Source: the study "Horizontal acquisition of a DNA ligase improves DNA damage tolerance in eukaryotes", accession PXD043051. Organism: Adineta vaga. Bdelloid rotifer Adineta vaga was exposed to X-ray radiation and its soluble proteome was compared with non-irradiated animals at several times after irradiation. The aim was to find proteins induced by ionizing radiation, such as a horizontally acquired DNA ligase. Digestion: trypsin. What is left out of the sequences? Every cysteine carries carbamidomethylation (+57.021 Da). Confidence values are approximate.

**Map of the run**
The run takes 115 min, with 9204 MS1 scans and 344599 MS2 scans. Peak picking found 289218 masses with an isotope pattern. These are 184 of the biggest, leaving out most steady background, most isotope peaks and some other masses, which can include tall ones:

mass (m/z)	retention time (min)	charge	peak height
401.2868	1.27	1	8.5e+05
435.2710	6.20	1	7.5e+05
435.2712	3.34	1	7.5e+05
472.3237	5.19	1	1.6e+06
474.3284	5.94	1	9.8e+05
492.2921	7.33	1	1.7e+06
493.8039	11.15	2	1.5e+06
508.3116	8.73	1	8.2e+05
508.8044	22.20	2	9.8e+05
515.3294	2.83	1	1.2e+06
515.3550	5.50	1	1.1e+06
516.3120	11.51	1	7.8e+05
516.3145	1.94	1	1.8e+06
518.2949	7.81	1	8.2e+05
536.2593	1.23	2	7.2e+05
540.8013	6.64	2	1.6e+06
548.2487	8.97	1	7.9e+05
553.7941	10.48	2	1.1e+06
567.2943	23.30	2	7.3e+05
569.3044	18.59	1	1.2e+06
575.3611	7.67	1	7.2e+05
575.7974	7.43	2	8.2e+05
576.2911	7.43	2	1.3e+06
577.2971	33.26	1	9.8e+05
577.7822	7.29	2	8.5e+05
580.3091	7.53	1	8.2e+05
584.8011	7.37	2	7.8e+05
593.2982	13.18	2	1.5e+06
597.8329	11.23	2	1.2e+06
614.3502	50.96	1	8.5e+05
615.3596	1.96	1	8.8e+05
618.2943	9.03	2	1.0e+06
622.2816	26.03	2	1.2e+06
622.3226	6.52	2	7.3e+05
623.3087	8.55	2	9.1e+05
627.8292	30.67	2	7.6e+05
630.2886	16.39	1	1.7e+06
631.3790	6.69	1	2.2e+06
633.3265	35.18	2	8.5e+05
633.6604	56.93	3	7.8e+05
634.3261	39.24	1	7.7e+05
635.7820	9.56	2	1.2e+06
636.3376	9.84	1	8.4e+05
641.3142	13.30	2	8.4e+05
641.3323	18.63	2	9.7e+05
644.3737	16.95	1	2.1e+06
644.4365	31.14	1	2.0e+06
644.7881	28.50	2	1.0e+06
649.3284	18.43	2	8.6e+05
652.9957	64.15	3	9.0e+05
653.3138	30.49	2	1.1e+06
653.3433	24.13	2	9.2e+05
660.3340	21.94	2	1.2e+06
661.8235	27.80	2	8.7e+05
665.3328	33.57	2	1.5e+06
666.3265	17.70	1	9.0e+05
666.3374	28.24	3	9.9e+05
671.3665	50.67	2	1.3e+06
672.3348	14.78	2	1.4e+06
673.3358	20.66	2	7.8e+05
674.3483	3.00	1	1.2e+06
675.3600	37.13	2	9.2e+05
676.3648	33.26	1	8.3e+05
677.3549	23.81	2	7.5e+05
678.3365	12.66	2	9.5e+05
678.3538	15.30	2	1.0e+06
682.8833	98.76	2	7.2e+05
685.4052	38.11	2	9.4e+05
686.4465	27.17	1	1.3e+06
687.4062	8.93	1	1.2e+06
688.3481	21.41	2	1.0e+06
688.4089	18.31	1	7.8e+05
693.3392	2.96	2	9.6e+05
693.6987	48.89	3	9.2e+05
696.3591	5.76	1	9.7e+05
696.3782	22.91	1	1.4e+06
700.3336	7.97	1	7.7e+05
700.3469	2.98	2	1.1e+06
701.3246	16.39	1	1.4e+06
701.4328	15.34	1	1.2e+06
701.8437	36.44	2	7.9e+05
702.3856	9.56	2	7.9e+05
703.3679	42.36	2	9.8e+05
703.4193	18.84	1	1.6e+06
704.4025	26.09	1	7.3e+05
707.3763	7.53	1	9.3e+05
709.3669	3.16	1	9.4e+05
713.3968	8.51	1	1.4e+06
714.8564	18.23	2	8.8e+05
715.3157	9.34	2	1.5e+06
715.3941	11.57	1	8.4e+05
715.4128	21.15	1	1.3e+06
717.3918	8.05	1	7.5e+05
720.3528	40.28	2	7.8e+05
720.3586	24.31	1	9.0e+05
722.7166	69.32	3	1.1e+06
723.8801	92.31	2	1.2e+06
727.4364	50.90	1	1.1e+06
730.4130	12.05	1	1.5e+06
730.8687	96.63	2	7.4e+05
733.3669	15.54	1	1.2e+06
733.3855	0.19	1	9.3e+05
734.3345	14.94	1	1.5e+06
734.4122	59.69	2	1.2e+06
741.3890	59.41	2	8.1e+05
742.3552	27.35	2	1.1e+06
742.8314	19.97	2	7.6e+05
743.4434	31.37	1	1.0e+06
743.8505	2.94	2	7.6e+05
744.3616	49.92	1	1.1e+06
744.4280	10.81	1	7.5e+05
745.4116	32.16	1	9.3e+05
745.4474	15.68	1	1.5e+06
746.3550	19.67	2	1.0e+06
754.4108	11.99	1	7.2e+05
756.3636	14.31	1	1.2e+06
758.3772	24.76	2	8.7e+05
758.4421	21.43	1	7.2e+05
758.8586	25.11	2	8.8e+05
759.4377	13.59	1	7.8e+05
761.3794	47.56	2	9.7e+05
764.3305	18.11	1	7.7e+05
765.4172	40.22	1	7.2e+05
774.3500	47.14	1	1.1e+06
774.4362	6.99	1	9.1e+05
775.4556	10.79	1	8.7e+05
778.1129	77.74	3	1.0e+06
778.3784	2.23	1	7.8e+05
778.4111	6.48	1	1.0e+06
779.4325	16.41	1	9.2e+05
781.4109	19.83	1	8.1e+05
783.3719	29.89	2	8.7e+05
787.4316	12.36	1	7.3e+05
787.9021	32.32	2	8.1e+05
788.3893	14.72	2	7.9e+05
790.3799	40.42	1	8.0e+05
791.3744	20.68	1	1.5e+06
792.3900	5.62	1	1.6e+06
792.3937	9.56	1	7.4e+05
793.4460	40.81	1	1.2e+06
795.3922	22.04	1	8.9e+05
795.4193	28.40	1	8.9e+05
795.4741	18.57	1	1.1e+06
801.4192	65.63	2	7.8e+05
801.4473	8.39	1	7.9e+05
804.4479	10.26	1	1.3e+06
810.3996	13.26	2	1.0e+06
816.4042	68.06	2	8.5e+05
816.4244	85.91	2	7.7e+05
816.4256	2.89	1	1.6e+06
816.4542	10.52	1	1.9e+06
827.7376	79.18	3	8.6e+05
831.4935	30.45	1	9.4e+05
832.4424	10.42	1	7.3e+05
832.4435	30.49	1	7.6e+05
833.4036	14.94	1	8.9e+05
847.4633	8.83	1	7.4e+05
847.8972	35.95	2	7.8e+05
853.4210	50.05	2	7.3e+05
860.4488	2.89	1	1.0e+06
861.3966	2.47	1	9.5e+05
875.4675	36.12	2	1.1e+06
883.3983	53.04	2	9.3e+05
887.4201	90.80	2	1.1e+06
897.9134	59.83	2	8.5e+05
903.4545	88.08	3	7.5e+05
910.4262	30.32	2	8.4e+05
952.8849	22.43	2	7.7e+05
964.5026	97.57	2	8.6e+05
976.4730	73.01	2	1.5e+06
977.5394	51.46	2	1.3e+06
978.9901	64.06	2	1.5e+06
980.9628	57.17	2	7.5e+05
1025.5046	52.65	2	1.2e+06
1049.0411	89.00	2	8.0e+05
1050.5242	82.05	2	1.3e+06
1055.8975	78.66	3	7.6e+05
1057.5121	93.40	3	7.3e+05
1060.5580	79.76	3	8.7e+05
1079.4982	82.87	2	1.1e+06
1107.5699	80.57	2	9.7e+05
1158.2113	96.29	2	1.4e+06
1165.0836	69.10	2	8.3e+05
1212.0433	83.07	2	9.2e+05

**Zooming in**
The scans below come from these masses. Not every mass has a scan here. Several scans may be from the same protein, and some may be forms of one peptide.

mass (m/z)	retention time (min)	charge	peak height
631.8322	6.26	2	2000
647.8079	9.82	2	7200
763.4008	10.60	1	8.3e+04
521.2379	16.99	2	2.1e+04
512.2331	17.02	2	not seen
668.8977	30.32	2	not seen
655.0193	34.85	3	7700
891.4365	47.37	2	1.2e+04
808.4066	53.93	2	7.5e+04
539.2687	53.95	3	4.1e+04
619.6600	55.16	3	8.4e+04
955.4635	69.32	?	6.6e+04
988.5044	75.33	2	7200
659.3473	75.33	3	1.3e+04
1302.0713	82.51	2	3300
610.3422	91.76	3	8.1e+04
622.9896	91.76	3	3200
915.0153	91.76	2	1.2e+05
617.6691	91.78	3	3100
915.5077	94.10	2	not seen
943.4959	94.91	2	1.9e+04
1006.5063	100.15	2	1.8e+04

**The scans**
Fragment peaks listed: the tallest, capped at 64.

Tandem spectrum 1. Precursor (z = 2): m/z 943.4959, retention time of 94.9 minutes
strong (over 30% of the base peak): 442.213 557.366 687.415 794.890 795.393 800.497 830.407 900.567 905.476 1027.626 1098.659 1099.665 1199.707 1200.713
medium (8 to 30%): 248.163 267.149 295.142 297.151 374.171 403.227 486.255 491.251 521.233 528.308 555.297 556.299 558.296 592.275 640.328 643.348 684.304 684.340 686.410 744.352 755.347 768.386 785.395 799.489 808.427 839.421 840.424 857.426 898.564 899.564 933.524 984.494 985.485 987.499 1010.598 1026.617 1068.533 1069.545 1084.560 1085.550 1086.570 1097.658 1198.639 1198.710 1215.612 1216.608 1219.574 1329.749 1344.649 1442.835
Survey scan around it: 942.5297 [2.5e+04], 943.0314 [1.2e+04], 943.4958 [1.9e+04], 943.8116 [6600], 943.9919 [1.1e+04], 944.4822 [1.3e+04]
Labelled peaks: 403.227 [y3], 808.427 [y6], 905.476 [y7], 1068.533 [y8], 1215.612 [y9], 1344.649 [y10], 794.890 [y12++], 830.407 [y13++], 795.393 [y12++ isotope], 1069.545 [y8 isotope], 1216.608 [y9 isotope]
Top hit: IIAPFEFYPELYLDR (secure)

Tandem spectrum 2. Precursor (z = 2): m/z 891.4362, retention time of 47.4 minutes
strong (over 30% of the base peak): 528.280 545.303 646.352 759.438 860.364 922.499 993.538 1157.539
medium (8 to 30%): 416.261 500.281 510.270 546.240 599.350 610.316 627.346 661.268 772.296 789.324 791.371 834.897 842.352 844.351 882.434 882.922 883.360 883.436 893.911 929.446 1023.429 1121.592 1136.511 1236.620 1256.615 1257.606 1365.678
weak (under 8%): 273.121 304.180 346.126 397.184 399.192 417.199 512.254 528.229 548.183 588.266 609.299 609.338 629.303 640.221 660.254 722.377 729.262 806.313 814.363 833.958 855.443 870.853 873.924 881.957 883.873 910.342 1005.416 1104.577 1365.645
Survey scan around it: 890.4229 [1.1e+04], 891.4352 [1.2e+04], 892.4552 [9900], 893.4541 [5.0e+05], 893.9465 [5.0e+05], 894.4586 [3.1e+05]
Labelled peaks: 416.261 [y3], 545.303 [y4], 646.352 [y5], 759.438 [y6], 922.499 [y7], 993.538 [y8], 1121.592 [y9], 1236.620 [y10], 1365.678 [y11], 791.371 [y13++], 834.897 [y14++], 417.199 [b4], 546.240 [b5], 661.268 [b6], 789.324 [b7], 860.364 [b8], 1023.429 [b9], 1136.511 [b10], 528.280 [y4-NH3], 1104.577 [y9-NH3], 399.192 [b4-H2O], 528.229 [b5-H2O], 772.296 [b7-NH3], 842.352 [b8-H2O], 1005.416 [b9-H2O], 882.434 [parent-H2O++], 882.922 [parent-NH3++], 346.126 [SEE internal]
Top hit: LSSEEDQAYITEIQR (secure)

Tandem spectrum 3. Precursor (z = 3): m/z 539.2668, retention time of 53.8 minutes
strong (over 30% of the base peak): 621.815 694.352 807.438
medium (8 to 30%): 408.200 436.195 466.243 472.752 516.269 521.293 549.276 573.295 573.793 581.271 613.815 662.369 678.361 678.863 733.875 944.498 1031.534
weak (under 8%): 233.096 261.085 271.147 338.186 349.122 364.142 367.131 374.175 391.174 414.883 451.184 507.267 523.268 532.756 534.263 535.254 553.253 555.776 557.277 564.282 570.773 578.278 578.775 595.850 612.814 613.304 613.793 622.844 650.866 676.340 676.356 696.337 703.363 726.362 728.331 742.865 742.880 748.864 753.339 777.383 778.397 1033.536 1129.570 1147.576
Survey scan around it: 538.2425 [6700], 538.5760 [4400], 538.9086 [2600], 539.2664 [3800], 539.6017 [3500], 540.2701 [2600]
Labelled peaks: 338.186 [y2], 466.243 [y3], 581.271 [y4], 694.352 [y5], 807.438 [y6], 944.498 [y7], 472.752 [y7++], 1031.534 [y8], 516.269 [y8++], 573.295 [y9++], 621.815 [y10++], 414.883 [y10+++], 678.361 [y11++], 742.880 [y12++], 374.175 [b3], 676.340 [y5-H2O], 507.267 [y8-H2O++], 564.282 [y9-H2O++], 612.814 [y10-H2O++], 613.304 [y10-NH3++], 733.875 [y12-H2O++], 233.096 [a2], 436.195 [PNSH internal], 549.276 [PNSHI internal], 662.369 [PNSHIL internal], 573.793 [y9++ isotope], 678.863 [y11++ isotope]
Top hit: MEIPNSHILDQYR (secure)

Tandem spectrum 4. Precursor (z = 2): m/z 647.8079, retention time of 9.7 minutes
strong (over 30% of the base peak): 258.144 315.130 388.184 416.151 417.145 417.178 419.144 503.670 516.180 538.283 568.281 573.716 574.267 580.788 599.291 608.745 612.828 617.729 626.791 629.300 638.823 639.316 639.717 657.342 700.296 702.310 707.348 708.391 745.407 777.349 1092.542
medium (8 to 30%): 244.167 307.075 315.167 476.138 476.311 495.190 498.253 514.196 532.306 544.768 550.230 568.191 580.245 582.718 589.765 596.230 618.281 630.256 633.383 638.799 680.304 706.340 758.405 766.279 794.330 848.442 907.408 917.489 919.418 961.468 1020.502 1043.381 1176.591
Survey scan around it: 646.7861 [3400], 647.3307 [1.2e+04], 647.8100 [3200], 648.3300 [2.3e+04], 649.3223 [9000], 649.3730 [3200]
Labelled peaks: nothing assigned
Top hit: none found

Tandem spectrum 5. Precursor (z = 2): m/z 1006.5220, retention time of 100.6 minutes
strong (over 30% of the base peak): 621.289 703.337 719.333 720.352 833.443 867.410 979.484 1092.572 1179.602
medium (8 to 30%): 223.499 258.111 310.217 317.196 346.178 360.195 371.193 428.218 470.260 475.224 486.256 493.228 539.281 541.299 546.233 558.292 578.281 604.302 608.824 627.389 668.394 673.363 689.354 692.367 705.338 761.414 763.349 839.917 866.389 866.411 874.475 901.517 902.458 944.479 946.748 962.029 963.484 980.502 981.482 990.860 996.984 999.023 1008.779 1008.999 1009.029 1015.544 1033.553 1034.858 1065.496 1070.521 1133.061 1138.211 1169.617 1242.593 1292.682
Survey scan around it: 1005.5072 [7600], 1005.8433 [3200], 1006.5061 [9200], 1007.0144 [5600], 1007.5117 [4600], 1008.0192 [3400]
Labelled peaks: 604.302 [y5], 719.333 [y6], 866.411 [y7], 979.484 [y8], 1092.572 [y9], 1179.602 [y10], 1292.682 [y11], 493.228 [b4], 621.289 [b5], 720.352 [b6], 833.443 [b7], 1033.553 [b9], 346.178 [b3-H2O], 475.224 [b4-H2O], 703.337 [b6-NH3], 902.458 [b8-H2O], 1015.544 [b9-H2O], 692.367 [a6], 258.111 [EQ internal], 371.193 [LEQ internal], 470.260 [LEQV internal]
Top hit: YSLEQVISLLFDDSNLR (secure)

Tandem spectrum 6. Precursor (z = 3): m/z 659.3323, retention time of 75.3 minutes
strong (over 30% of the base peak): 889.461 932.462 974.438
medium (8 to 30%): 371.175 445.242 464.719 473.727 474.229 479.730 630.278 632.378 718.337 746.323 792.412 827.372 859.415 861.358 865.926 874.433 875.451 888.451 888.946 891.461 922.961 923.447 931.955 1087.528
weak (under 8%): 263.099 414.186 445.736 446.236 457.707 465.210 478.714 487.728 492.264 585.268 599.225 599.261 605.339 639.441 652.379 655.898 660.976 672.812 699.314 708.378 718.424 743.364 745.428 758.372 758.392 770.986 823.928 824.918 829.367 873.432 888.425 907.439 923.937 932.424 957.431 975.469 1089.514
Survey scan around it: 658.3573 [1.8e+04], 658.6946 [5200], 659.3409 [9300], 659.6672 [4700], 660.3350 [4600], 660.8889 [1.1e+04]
Labelled peaks: 632.378 [y5], 792.412 [y6], 889.461 [y7], 445.242 [y7++], 758.392 [y12++], 823.928 [y13++], 874.433 [y14++], 931.955 [y15++], 699.314 [b6], 827.372 [b7], 414.186 [b7++], 974.438 [b8], 487.728 [b8++], 1087.528 [b9], 672.812 [b11++], 865.926 [y14-NH3++], 922.961 [y15-H2O++], 923.447 [y15-NH3++], 957.431 [b8-NH3], 478.714 [b8-H2O++], 371.175 [LPC internal], 630.278 [PCLMQ internal], 743.364 [PCLMQL internal], 932.462 [y15++ isotope]
Top hit: LDTMTHQFLPCLMQLK (secure)

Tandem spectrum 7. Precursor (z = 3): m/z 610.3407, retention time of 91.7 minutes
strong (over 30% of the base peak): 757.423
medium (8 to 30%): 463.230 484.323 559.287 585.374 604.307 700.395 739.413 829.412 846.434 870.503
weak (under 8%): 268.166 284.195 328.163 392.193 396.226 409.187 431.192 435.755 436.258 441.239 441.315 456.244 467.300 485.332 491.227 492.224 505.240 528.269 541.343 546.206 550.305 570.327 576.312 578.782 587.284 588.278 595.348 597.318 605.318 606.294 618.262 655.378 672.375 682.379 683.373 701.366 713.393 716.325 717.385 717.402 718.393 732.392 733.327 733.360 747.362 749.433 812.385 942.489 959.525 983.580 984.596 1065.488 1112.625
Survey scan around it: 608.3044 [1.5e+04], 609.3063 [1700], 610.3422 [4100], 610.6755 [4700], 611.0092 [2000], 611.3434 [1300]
Labelled peaks: 484.323 [y4], 585.374 [y5], 700.395 [y6], 757.423 [y7], 870.503 [y8], 435.755 [y8++], 983.580 [y9], 1112.625 [y10], 505.240 [b4], 604.307 [b5], 717.385 [b6], 846.434 [b7], 959.525 [b8], 467.300 [y4-NH3], 682.379 [y6-H2O], 683.373 [y6-NH3], 739.413 [y7-H2O], 587.284 [b5-NH3], 829.412 [b7-NH3], 942.489 [b8-NH3], 576.312 [a5], 284.195 [LIG internal], 328.163 [NNV internal], 456.244 [NVLE internal], 491.227 [YNNV internal]
Top hit: IYNNVLELIGDTPLVR (secure)

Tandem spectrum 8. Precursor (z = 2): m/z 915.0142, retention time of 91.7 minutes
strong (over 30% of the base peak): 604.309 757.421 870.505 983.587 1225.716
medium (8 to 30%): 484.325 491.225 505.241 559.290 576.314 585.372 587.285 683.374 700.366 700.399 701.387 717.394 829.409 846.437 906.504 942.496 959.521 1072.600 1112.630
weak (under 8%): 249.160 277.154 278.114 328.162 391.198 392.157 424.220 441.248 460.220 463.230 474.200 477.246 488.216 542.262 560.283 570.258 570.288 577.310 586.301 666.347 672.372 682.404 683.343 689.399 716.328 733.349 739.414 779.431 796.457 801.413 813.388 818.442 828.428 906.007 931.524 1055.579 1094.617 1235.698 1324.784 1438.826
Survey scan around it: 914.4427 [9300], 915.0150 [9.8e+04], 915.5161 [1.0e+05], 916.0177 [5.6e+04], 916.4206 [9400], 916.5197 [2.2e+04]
The same neutral mass as scan 7, at another charge and at about the same time. The peaks in common include scan 7's b8, y4, y5, y6, y7, y8, y9 and y10.
Labelled peaks: 484.325 [y4], 585.372 [y5], 700.399 [y6], 757.421 [y7], 870.505 [y8], 983.587 [y9], 1112.630 [y10], 1225.716 [y11], 1324.784 [y12], 1438.826 [y13], 277.154 [b2], 391.198 [b3], 505.241 [b4], 604.309 [b5], 717.394 [b6], 846.437 [b7], 959.521 [b8], 1072.600 [b9], 683.374 [y6-NH3], 739.414 [y7-H2O], 1094.617 [y10-H2O], 488.216 [b4-NH3], 586.301 [b5-H2O], 587.285 [b5-NH3], 700.366 [b6-NH3], 828.428 [b7-H2O], 829.409 [b7-NH3], 942.496 [b8-NH3], 1055.579 [b9-NH3], 249.160 [a2], 477.246 [a4], 576.314 [a5], 689.399 [a6], 818.442 [a7], 931.524 [a8], 906.007 [parent-H2O++], 906.504 [parent-NH3++], 278.114 [YN internal], 328.162 [NNV internal], 392.157 [YNN internal], 441.248 [NNVL internal], 491.225 [YNNV internal]
Top hit: IYNNVLELIGDTPLVR (secure)

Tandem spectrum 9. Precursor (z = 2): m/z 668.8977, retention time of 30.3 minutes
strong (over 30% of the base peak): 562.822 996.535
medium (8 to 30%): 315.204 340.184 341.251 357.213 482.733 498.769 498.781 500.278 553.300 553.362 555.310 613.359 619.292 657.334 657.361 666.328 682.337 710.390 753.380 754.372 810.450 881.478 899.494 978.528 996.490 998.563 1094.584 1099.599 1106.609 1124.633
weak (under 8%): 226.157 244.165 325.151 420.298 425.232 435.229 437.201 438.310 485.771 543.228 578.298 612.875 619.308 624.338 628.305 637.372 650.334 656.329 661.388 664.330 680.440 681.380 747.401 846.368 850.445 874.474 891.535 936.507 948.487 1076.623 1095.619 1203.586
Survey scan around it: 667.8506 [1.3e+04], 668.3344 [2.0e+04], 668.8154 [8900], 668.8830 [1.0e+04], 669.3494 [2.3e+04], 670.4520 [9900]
Labelled peaks: nothing assigned
Top hit: no peptide assigned

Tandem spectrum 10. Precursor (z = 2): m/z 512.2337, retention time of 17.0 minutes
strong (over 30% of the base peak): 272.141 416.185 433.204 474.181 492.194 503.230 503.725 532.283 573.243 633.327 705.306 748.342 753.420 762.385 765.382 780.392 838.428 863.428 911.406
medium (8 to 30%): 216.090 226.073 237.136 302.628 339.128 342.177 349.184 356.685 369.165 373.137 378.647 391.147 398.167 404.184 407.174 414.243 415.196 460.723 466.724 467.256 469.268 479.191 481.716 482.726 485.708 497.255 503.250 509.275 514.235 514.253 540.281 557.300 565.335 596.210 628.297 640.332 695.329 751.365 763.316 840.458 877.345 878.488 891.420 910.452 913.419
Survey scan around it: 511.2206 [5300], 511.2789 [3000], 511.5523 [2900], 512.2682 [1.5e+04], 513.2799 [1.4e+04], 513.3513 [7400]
Labelled peaks: 433.204 [y4], 633.327 [y6], 780.392 [y7], 863.428 [y8], 391.147 [b3], 492.194 [b4], 705.306 [b6], 877.345 [b8], 415.196 [y4-H2O], 416.185 [y4-NH3], 762.385 [y7-H2O], 373.137 [b3-H2O], 474.181 [b4-H2O], 573.243 [b5-H2O], 503.230 [parent-H2O++], 503.725 [parent-NH3++]
Top hit: CT[-18.0106]FTVNGDK (probable)

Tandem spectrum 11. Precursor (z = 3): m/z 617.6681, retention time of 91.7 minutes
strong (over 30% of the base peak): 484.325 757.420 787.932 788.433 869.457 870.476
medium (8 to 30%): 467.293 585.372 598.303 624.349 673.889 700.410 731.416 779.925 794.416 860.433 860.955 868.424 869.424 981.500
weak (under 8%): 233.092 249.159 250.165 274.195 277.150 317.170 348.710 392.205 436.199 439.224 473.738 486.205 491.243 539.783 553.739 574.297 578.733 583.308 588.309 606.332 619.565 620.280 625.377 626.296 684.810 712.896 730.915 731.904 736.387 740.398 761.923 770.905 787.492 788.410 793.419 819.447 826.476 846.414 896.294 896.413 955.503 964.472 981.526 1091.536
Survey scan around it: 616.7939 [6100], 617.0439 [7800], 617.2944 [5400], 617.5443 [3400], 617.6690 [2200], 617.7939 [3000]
Compared with scan 8, the neutral mass is about 21.97 Da heavier. The peaks in common include scan 8's b2, y4, y5, y6 and y7. Shifted by that mass: scan 8's b7 to 868.424, b8 to 981.500.
Labelled peaks: 484.325 [y4], 585.372 [y5], 700.410 [y6], 757.420 [y7], 624.349 [y11++], 673.889 [y12++], 730.915 [y13++], 787.932 [y14++], 869.457 [y15++], 277.150 [b2], 868.424 [b7], 981.500 [b8], 467.293 [y4-NH3], 740.398 [y7-NH3], 860.955 [y15-NH3++], 964.472 [b8-NH3], 249.159 [a2], 788.433 [y14++ isotope]
Top hit: IYNNVLELIGDTPLVR with a sodium ion in place of a proton (+21.982 Da) (unlocalised) (probable)

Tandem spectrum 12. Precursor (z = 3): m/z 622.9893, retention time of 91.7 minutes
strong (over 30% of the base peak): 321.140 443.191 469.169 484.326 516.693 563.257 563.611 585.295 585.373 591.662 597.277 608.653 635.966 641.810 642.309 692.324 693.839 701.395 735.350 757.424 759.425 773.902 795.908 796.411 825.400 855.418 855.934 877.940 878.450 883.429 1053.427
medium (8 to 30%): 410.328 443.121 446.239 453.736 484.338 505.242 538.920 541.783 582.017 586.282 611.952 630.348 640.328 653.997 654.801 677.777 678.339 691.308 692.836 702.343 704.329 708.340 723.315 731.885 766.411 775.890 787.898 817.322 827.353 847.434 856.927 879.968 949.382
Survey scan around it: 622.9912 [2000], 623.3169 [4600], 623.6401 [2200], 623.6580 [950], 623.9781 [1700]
Labelled peaks: 484.326 [y4], 585.373 [y5], 757.424 [y7], 795.908 [y14++], 505.242 [b4], 796.411 [y14++ isotope]
Top hit: IYNNVLELIGDTPLVR with a calcium ion in place of two protons (+37.947 Da) (unlocalised) (uncertain)

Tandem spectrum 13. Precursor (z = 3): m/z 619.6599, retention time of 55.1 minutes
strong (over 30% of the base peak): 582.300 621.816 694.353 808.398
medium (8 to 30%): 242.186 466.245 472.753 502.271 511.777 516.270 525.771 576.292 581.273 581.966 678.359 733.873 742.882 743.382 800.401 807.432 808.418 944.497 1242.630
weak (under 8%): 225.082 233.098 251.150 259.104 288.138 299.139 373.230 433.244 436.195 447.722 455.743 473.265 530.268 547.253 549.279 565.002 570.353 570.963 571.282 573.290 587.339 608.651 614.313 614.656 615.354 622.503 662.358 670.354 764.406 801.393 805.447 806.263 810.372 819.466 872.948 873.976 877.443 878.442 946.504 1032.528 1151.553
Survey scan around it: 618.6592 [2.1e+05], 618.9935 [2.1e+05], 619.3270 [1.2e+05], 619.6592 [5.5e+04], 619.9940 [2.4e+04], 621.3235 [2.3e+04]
Compared with scan 3, this peptide measures about 241.18 Da heavier. Recurring here: scan 3's y6, y7, y7++, y8++, y9++, y10++, y11++ and y12++. Shifted by that mass: that scan's b3 to 615.354 (b5 here).
Labelled peaks: 466.245 [y3], 581.273 [y4], 694.353 [y5], 807.432 [y6], 944.497 [y7], 472.753 [y7++], 516.270 [y8++], 573.290 [y9++], 1242.630 [y10], 621.816 [y10++], 678.359 [y11++], 742.882 [y12++], 808.398 [y13++], 581.966 [y14+++], 242.186 [b2], 373.230 [b3], 502.271 [b4], 615.354 [b5], 525.771 [b9++], 733.873 [y12-H2O++], 1032.528 [b9-H2O], 251.150 [HI internal], 299.139 [PNS internal], 436.195 [PNSH internal], 549.279 [PNSHI internal], 743.382 [y12++ isotope]
Top hit: LKMEIPNSHILDQYR (secure)

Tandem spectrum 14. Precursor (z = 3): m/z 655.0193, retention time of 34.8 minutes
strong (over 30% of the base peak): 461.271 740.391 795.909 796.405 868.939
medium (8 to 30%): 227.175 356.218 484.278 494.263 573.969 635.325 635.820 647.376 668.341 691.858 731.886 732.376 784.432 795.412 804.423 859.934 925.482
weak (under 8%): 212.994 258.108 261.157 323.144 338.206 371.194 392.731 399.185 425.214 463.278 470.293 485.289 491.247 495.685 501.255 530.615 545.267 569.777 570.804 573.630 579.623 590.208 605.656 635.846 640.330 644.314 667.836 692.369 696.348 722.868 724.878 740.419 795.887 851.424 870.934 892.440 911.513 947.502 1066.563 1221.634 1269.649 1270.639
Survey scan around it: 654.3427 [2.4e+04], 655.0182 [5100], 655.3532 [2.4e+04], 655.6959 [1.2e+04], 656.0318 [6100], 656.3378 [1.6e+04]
Labelled peaks: 261.157 [y2], 461.271 [y4], 647.376 [y6], 784.432 [y7], 947.502 [y8], 1269.649 [y11], 635.325 [y11++], 691.858 [y12++], 740.391 [y13++], 804.423 [y14++], 868.939 [y15++], 925.482 [y16++], 227.175 [b2], 356.218 [b3], 484.278 [b4], 795.412 [b14++], 1066.563 [y9-H2O], 731.886 [y13-NH3++], 795.909 [y14-NH3++], 859.934 [y15-H2O++], 338.206 [b3-H2O], 258.108 [EQ internal], 371.194 [LEQ internal], 696.348 [PIGQHY internal], 796.405 [y14-NH3++ isotope]
Top hit: LLEQPIGQHYHSVSINK (secure)

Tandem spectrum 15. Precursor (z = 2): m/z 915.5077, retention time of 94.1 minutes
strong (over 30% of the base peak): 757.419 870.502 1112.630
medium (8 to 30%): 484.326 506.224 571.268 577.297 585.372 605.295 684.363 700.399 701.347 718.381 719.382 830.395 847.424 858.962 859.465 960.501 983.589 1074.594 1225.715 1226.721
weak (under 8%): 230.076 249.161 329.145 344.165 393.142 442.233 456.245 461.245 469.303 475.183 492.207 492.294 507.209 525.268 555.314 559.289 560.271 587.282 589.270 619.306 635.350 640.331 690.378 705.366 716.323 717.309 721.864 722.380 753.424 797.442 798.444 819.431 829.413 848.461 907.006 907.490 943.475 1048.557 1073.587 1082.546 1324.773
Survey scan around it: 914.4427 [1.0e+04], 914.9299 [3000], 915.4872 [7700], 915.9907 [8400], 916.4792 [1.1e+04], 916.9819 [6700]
Against scan 8, this peptide measures about 0.99 Da heavier. The peaks in common include scan 8's y5, y6, y7, y8, y9, y10, y11 and y12. Moved by the same mass: scan 8's b4 to 506.224, b5 to 605.295, b6 to 718.381, b7 to 847.424, b8 to 960.501.
Labelled peaks: 484.326 [y4], 585.372 [y5], 700.399 [y6], 757.419 [y7], 870.502 [y8], 983.589 [y9], 492.294 [y9++], 1112.630 [y10], 1225.715 [y11], 1324.773 [y12], 858.962 [y15++], 506.224 [b4], 605.295 [b5], 718.381 [b6], 847.424 [b7], 960.501 [b8], 1073.587 [b9], 587.282 [b5-H2O], 701.347 [b6-NH3], 829.413 [b7-H2O], 830.395 [b7-NH3], 943.475 [b8-NH3], 249.161 [a2], 577.297 [a5], 690.378 [a6], 230.076 [NN[+0.9840] internal], 329.145 [NN[+0.9840]V internal], 393.142 [YNN[+0.9840] internal], 469.303 [LELI internal], 492.207 [YNN[+0.9840]V internal], 859.465 [y15++ isotope], 1226.721 [y11 isotope]
Top hit: IYNN[+0.9840]VLELIGDTPLVR (uncertain) or IYN[+0.9840]NVLELIGDTPLVR (uncertain)
Same sequence; the site is what is uncertain.

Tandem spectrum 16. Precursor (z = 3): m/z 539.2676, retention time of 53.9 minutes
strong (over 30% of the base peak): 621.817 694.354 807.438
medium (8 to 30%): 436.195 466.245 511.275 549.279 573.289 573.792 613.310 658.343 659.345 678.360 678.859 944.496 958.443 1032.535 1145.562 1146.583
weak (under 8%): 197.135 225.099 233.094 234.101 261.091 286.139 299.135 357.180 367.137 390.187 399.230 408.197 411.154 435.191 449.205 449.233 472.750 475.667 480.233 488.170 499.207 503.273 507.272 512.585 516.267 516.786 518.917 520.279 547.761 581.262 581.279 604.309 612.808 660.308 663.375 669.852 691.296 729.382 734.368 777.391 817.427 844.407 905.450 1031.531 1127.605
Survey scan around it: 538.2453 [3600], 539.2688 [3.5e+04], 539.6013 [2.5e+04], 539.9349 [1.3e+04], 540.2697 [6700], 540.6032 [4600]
Same precursor as scan 3 and at about the same time. The peaks in common include that scan's y6, y7, y7++, y8, y8++, y9++, y10++ and y11++.
Labelled peaks: 466.245 [y3], 581.262 [y4], 694.354 [y5], 807.438 [y6], 944.496 [y7], 472.750 [y7++], 1031.531 [y8], 516.267 [y8++], 1145.562 [y9], 573.289 [y9++], 621.817 [y10++], 678.360 [y11++], 261.091 [b2], 612.808 [y10-H2O++], 613.310 [y10-NH3++], 669.852 [y11-NH3++], 734.368 [y12-NH3++], 233.094 [a2], 225.099 [SH internal], 299.135 [PNS internal], 357.180 [LDQ internal], 436.195 [PNSH internal], 549.279 [PNSHI internal], 573.792 [y9++ isotope], 678.859 [y11++ isotope]
Top hit: MEIPNSHILDQYR (secure)

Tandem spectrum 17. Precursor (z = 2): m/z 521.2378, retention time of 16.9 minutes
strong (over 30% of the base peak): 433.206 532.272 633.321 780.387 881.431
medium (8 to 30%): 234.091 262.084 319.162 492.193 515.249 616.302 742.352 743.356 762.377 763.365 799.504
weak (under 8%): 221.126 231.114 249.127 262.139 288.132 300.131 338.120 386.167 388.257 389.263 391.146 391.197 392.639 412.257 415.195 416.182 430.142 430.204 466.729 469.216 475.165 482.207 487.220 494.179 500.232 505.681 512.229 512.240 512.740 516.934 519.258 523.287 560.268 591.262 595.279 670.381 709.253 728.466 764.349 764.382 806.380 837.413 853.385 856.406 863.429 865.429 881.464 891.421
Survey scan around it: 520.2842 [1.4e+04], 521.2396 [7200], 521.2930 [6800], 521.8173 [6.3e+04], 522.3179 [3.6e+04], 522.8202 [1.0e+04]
Against scan 10, the neutral mass is about 18.01 Da heavier. Shared peaks include scan 10's y4, y6 and y7. Moved by the same mass: that scan's y8 to 881.431.
Labelled peaks: 262.139 [y2], 319.162 [y3], 433.206 [y4], 532.272 [y5], 633.321 [y6], 780.387 [y7], 881.431 [y8], 262.084 [b2], 415.195 [y4-H2O], 416.182 [y4-NH3], 515.249 [y5-NH3], 616.302 [y6-NH3], 762.377 [y7-H2O], 763.365 [y7-NH3], 863.429 [y8-H2O], 391.146 [b3-H2O], 492.193 [b4-H2O], 591.262 [b5-H2O], 234.091 [a2], 512.229 [parent-H2O++], 386.167 [VNGD internal]
Top hit: CTFTVNGDK (secure)

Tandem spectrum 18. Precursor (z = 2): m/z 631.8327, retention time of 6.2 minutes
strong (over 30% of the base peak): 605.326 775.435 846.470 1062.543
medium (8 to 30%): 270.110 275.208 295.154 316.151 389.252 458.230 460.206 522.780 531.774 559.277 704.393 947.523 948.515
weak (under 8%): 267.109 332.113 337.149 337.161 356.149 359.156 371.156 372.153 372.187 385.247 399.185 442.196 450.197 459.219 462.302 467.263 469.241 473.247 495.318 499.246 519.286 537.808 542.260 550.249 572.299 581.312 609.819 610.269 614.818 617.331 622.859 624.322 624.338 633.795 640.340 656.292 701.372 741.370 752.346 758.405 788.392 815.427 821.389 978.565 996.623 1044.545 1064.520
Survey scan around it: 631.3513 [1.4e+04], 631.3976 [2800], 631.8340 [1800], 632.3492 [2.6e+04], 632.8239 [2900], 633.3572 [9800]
Labelled peaks: 275.208 [y2], 389.252 [y3], 605.326 [y5], 704.393 [y6], 775.435 [y7], 846.470 [y8], 947.523 [y9], 1062.543 [y10], 531.774 [y10++], 581.312 [y11++], 316.151 [b3], 559.277 [b6], 758.405 [y7-NH3], 1044.545 [y10-H2O], 522.780 [y10-H2O++], 572.299 [y11-H2O++], 399.185 [b4-H2O], 640.340 [b7-H2O], 359.156 [DTAA internal], 372.187 [ENK internal], 459.219 [SENK internal]
Top hit: TVDTAAVSENKK (secure)

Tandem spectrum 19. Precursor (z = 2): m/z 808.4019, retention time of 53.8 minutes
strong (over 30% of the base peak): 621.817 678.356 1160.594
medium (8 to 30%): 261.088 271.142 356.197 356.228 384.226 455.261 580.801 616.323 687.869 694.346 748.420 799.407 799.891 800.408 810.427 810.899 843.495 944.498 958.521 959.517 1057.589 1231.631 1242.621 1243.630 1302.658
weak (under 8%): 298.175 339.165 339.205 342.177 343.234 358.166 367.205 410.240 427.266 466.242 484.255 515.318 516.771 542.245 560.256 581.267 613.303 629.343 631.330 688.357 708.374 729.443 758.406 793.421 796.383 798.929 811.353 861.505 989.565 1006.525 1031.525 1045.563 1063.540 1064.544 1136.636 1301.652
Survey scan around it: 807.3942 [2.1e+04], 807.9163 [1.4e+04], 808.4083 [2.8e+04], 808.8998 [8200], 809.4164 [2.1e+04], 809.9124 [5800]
The same neutral mass as scan 16, in a different charge state and at about the same time. The peaks in common include scan 16's b2, y3, y4, y5, y7, y8, y10++ and y11++.
Labelled peaks: 466.242 [y3], 581.267 [y4], 694.346 [y5], 944.498 [y7], 1031.525 [y8], 1242.621 [y10], 621.817 [y10++], 678.356 [y11++], 261.088 [b2], 613.303 [y10-NH3++], 799.407 [parent-H2O++], 799.891 [parent-NH3++], 1243.630 [y10 isotope]
Top hit: MEIPNSHILDQYR (secure)
Looks chimeric with: VNGIAPGPIADTAGFSK (2+, m/z 807.93): 271.142 [b3], 384.226 [b4], 455.261 [b5], 796.383 [y8], 1006.525 [y10], 1063.540 [y11], 1160.594 [y12], 1231.631 [y13]

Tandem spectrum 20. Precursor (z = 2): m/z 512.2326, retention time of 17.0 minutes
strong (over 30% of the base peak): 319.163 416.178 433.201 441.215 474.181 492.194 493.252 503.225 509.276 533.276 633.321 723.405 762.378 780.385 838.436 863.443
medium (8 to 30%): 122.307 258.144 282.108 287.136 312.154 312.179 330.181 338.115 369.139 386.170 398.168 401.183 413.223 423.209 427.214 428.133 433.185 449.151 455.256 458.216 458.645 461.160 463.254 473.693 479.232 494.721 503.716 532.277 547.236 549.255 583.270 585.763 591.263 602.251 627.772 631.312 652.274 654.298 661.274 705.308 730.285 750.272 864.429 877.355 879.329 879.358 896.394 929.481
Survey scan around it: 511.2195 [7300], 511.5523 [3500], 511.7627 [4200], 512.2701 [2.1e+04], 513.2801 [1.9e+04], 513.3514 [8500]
Same precursor as scan 10 and at about the same time. The peaks in common include scan 10's b4, b6, b8, y4, y6, y7 and y8.
Labelled peaks: 319.163 [y3], 433.201 [y4], 532.277 [y5], 633.321 [y6], 780.385 [y7], 863.443 [y8], 492.194 [b4], 591.263 [b5], 705.308 [b6], 877.355 [b8], 416.178 [y4-NH3], 762.378 [y7-H2O], 423.209 [y8-H2O++], 474.181 [b4-H2O], 503.225 [parent-H2O++], 503.716 [parent-NH3++], 386.170 [VNGD internal]
Top hit: CT[-18.0106]FTVNGDK (probable)

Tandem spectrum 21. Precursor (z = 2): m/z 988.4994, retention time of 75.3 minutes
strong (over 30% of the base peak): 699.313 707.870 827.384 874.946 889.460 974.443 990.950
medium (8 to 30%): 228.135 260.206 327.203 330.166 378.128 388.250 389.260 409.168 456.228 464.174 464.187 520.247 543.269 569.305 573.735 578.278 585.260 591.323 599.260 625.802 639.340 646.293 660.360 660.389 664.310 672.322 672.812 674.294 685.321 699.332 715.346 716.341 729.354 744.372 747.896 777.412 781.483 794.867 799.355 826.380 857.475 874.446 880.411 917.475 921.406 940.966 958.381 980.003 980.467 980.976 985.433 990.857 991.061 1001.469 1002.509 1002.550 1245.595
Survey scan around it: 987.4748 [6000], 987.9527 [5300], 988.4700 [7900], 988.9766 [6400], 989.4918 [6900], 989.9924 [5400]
The same neutral mass as scan 6, in a different charge state and at about the same time. The peaks in common include scan 6's b6, b7, b8, b11++, y7 and y14++.
Labelled peaks: 388.250 [y3], 889.460 [y7], 1002.550 [y8], 639.340 [y10++], 707.870 [y11++], 874.446 [y14++], 330.166 [b3], 699.313 [b6], 827.384 [b7], 974.443 [b8], 672.812 [b11++], 729.354 [b12++], 794.867 [b13++]
Top hit: LDTMTHQFLPCLMQLK (secure)

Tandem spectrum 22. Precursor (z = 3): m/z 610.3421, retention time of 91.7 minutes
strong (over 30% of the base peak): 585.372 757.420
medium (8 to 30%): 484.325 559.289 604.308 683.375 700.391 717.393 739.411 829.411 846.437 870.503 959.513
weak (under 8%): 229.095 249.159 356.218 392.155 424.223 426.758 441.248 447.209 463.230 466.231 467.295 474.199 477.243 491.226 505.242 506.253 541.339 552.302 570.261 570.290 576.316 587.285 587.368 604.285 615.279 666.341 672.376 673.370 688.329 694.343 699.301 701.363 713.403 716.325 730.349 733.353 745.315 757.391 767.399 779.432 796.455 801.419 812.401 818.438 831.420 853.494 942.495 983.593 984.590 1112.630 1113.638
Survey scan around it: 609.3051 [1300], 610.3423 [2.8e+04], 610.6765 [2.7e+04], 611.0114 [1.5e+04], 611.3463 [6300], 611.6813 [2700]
Same precursor as scan 7 and at about the same time. Recurring here: scan 7's b8, y4, y5, y6, y7, y8, y9 and y10.
Labelled peaks: 484.325 [y4], 585.372 [y5], 700.391 [y6], 757.420 [y7], 870.503 [y8], 983.593 [y9], 1112.630 [y10], 505.242 [b4], 604.308 [b5], 717.393 [b6], 846.437 [b7], 959.513 [b8], 467.295 [y4-NH3], 683.375 [y6-NH3], 739.411 [y7-H2O], 587.285 [b5-NH3], 829.411 [b7-NH3], 942.495 [b8-NH3], 249.159 [a2], 477.243 [a4], 576.316 [a5], 818.438 [a7], 229.095 [NN internal], 356.218 [LEL internal], 392.155 [YNN internal], 441.248 [NNVL internal], 491.226 [YNNV internal], 984.590 [y9 isotope], 1113.638 [y10 isotope]
Top hit: IYNNVLELIGDTPLVR (secure)

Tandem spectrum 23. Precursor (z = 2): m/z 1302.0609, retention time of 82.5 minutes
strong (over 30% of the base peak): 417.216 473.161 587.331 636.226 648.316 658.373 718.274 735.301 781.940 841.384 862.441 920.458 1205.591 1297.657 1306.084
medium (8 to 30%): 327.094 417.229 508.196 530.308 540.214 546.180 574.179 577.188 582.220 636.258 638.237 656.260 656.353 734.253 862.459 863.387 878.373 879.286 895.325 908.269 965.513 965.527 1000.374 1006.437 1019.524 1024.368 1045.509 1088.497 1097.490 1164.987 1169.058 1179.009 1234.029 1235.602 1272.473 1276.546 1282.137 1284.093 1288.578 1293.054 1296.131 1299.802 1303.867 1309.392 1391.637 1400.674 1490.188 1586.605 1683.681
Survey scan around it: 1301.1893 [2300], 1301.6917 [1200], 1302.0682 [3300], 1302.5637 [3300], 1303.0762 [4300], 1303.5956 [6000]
Labelled peaks: 417.216 [y4], 530.308 [y5], 587.331 [y6], 658.373 [y7], 920.458 [y9], 1019.524 [y10], 1205.591 [y12], 636.226 [b5], 735.301 [b6], 895.325 [b7], 1024.368 [b8], 1683.681 [b14], 1097.490 [y20-NH3++], 718.274 [b6-NH3], 1293.054 [parent-H2O++], 473.161 [NDNE internal]
Top hit: YNDNEVCETSWADVFDAGIGGQR (secure)

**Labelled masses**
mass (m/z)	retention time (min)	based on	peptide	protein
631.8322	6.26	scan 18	TVDTAAVSENKK	Cystathionine beta-synthase (A0A814LM04)
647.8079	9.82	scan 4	unassigned	-
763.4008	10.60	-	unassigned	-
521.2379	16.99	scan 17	CTFTVNGDK	a variant or close relative of Cystathionine beta-synthase (A0A814LM04)
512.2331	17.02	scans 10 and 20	CT[-18.0106]FTVNGDK	a variant or close relative of Cystathionine beta-synthase (A0A814LM04)
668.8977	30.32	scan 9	unassigned	-
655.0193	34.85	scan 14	LLEQPIGQHYHSVSINK	Cystathionine beta-synthase (A0A814LM04)
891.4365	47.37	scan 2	LSSEEDQAYITEIQR	Cystathionine beta-synthase (A0A814LM04)
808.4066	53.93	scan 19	MEIPNSHILDQYR	a variant or close relative of Cystathionine beta-synthase (A0A814LM04)
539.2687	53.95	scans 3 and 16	MEIPNSHILDQYR	a variant or close relative of Cystathionine beta-synthase (A0A814LM04)
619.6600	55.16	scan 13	LKMEIPNSHILDQYR	a variant or close relative of Cystathionine beta-synthase (A0A814LM04)
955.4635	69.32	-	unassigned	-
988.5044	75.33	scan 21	LDTMTHQFLPCLMQLK	Cystathionine beta-synthase (A0A814LM04)
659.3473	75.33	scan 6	LDTMTHQFLPCLMQLK	Cystathionine beta-synthase (A0A814LM04)
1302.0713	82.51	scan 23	YNDNEVCETSWADVFDAGIGGQR	a variant or close relative of Cystathionine beta-synthase (A0A814LM04)
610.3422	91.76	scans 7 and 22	IYNNVLELIGDTPLVR	Cystathionine beta-synthase (A0A814LM04)
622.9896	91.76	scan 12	IYNNVLELIGDTPLVR + a calcium ion in place of two protons (+37.947 Da) (site open) (only a guess)	Cystathionine beta-synthase (A0A814LM04), if the peptide is right
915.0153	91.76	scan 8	IYNNVLELIGDTPLVR	Cystathionine beta-synthase (A0A814LM04)
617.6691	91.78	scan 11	IYNNVLELIGDTPLVR and a sodium ion in place of a proton (+21.982 Da), position not fixed by the fragments	Cystathionine beta-synthase (A0A814LM04)
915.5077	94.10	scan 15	IYNN[+0.9840]VLELIGDTPLVR (site uncertain)	Cystathionine beta-synthase (A0A814LM04)
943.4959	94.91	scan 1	IIAPFEFYPELYLDR	Cystathionine beta-synthase (A0A814LM04)
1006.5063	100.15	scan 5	YSLEQVISLLFDDSNLR	Cystathionine beta-synthase (A0A814LM04)

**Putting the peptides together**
- Scans 1, 2, 3, 5, 6, 7, 8, 10, 11, 13, 14, 15, 16, 17, 18, 19, 20, 21, 22 and 23: 11 peptides of Cystathionine beta-synthase (EDS130_LOCUS18287, A0A814LM04, Adineta ricciae) or of its close relatives. Scan 12 may belong here too.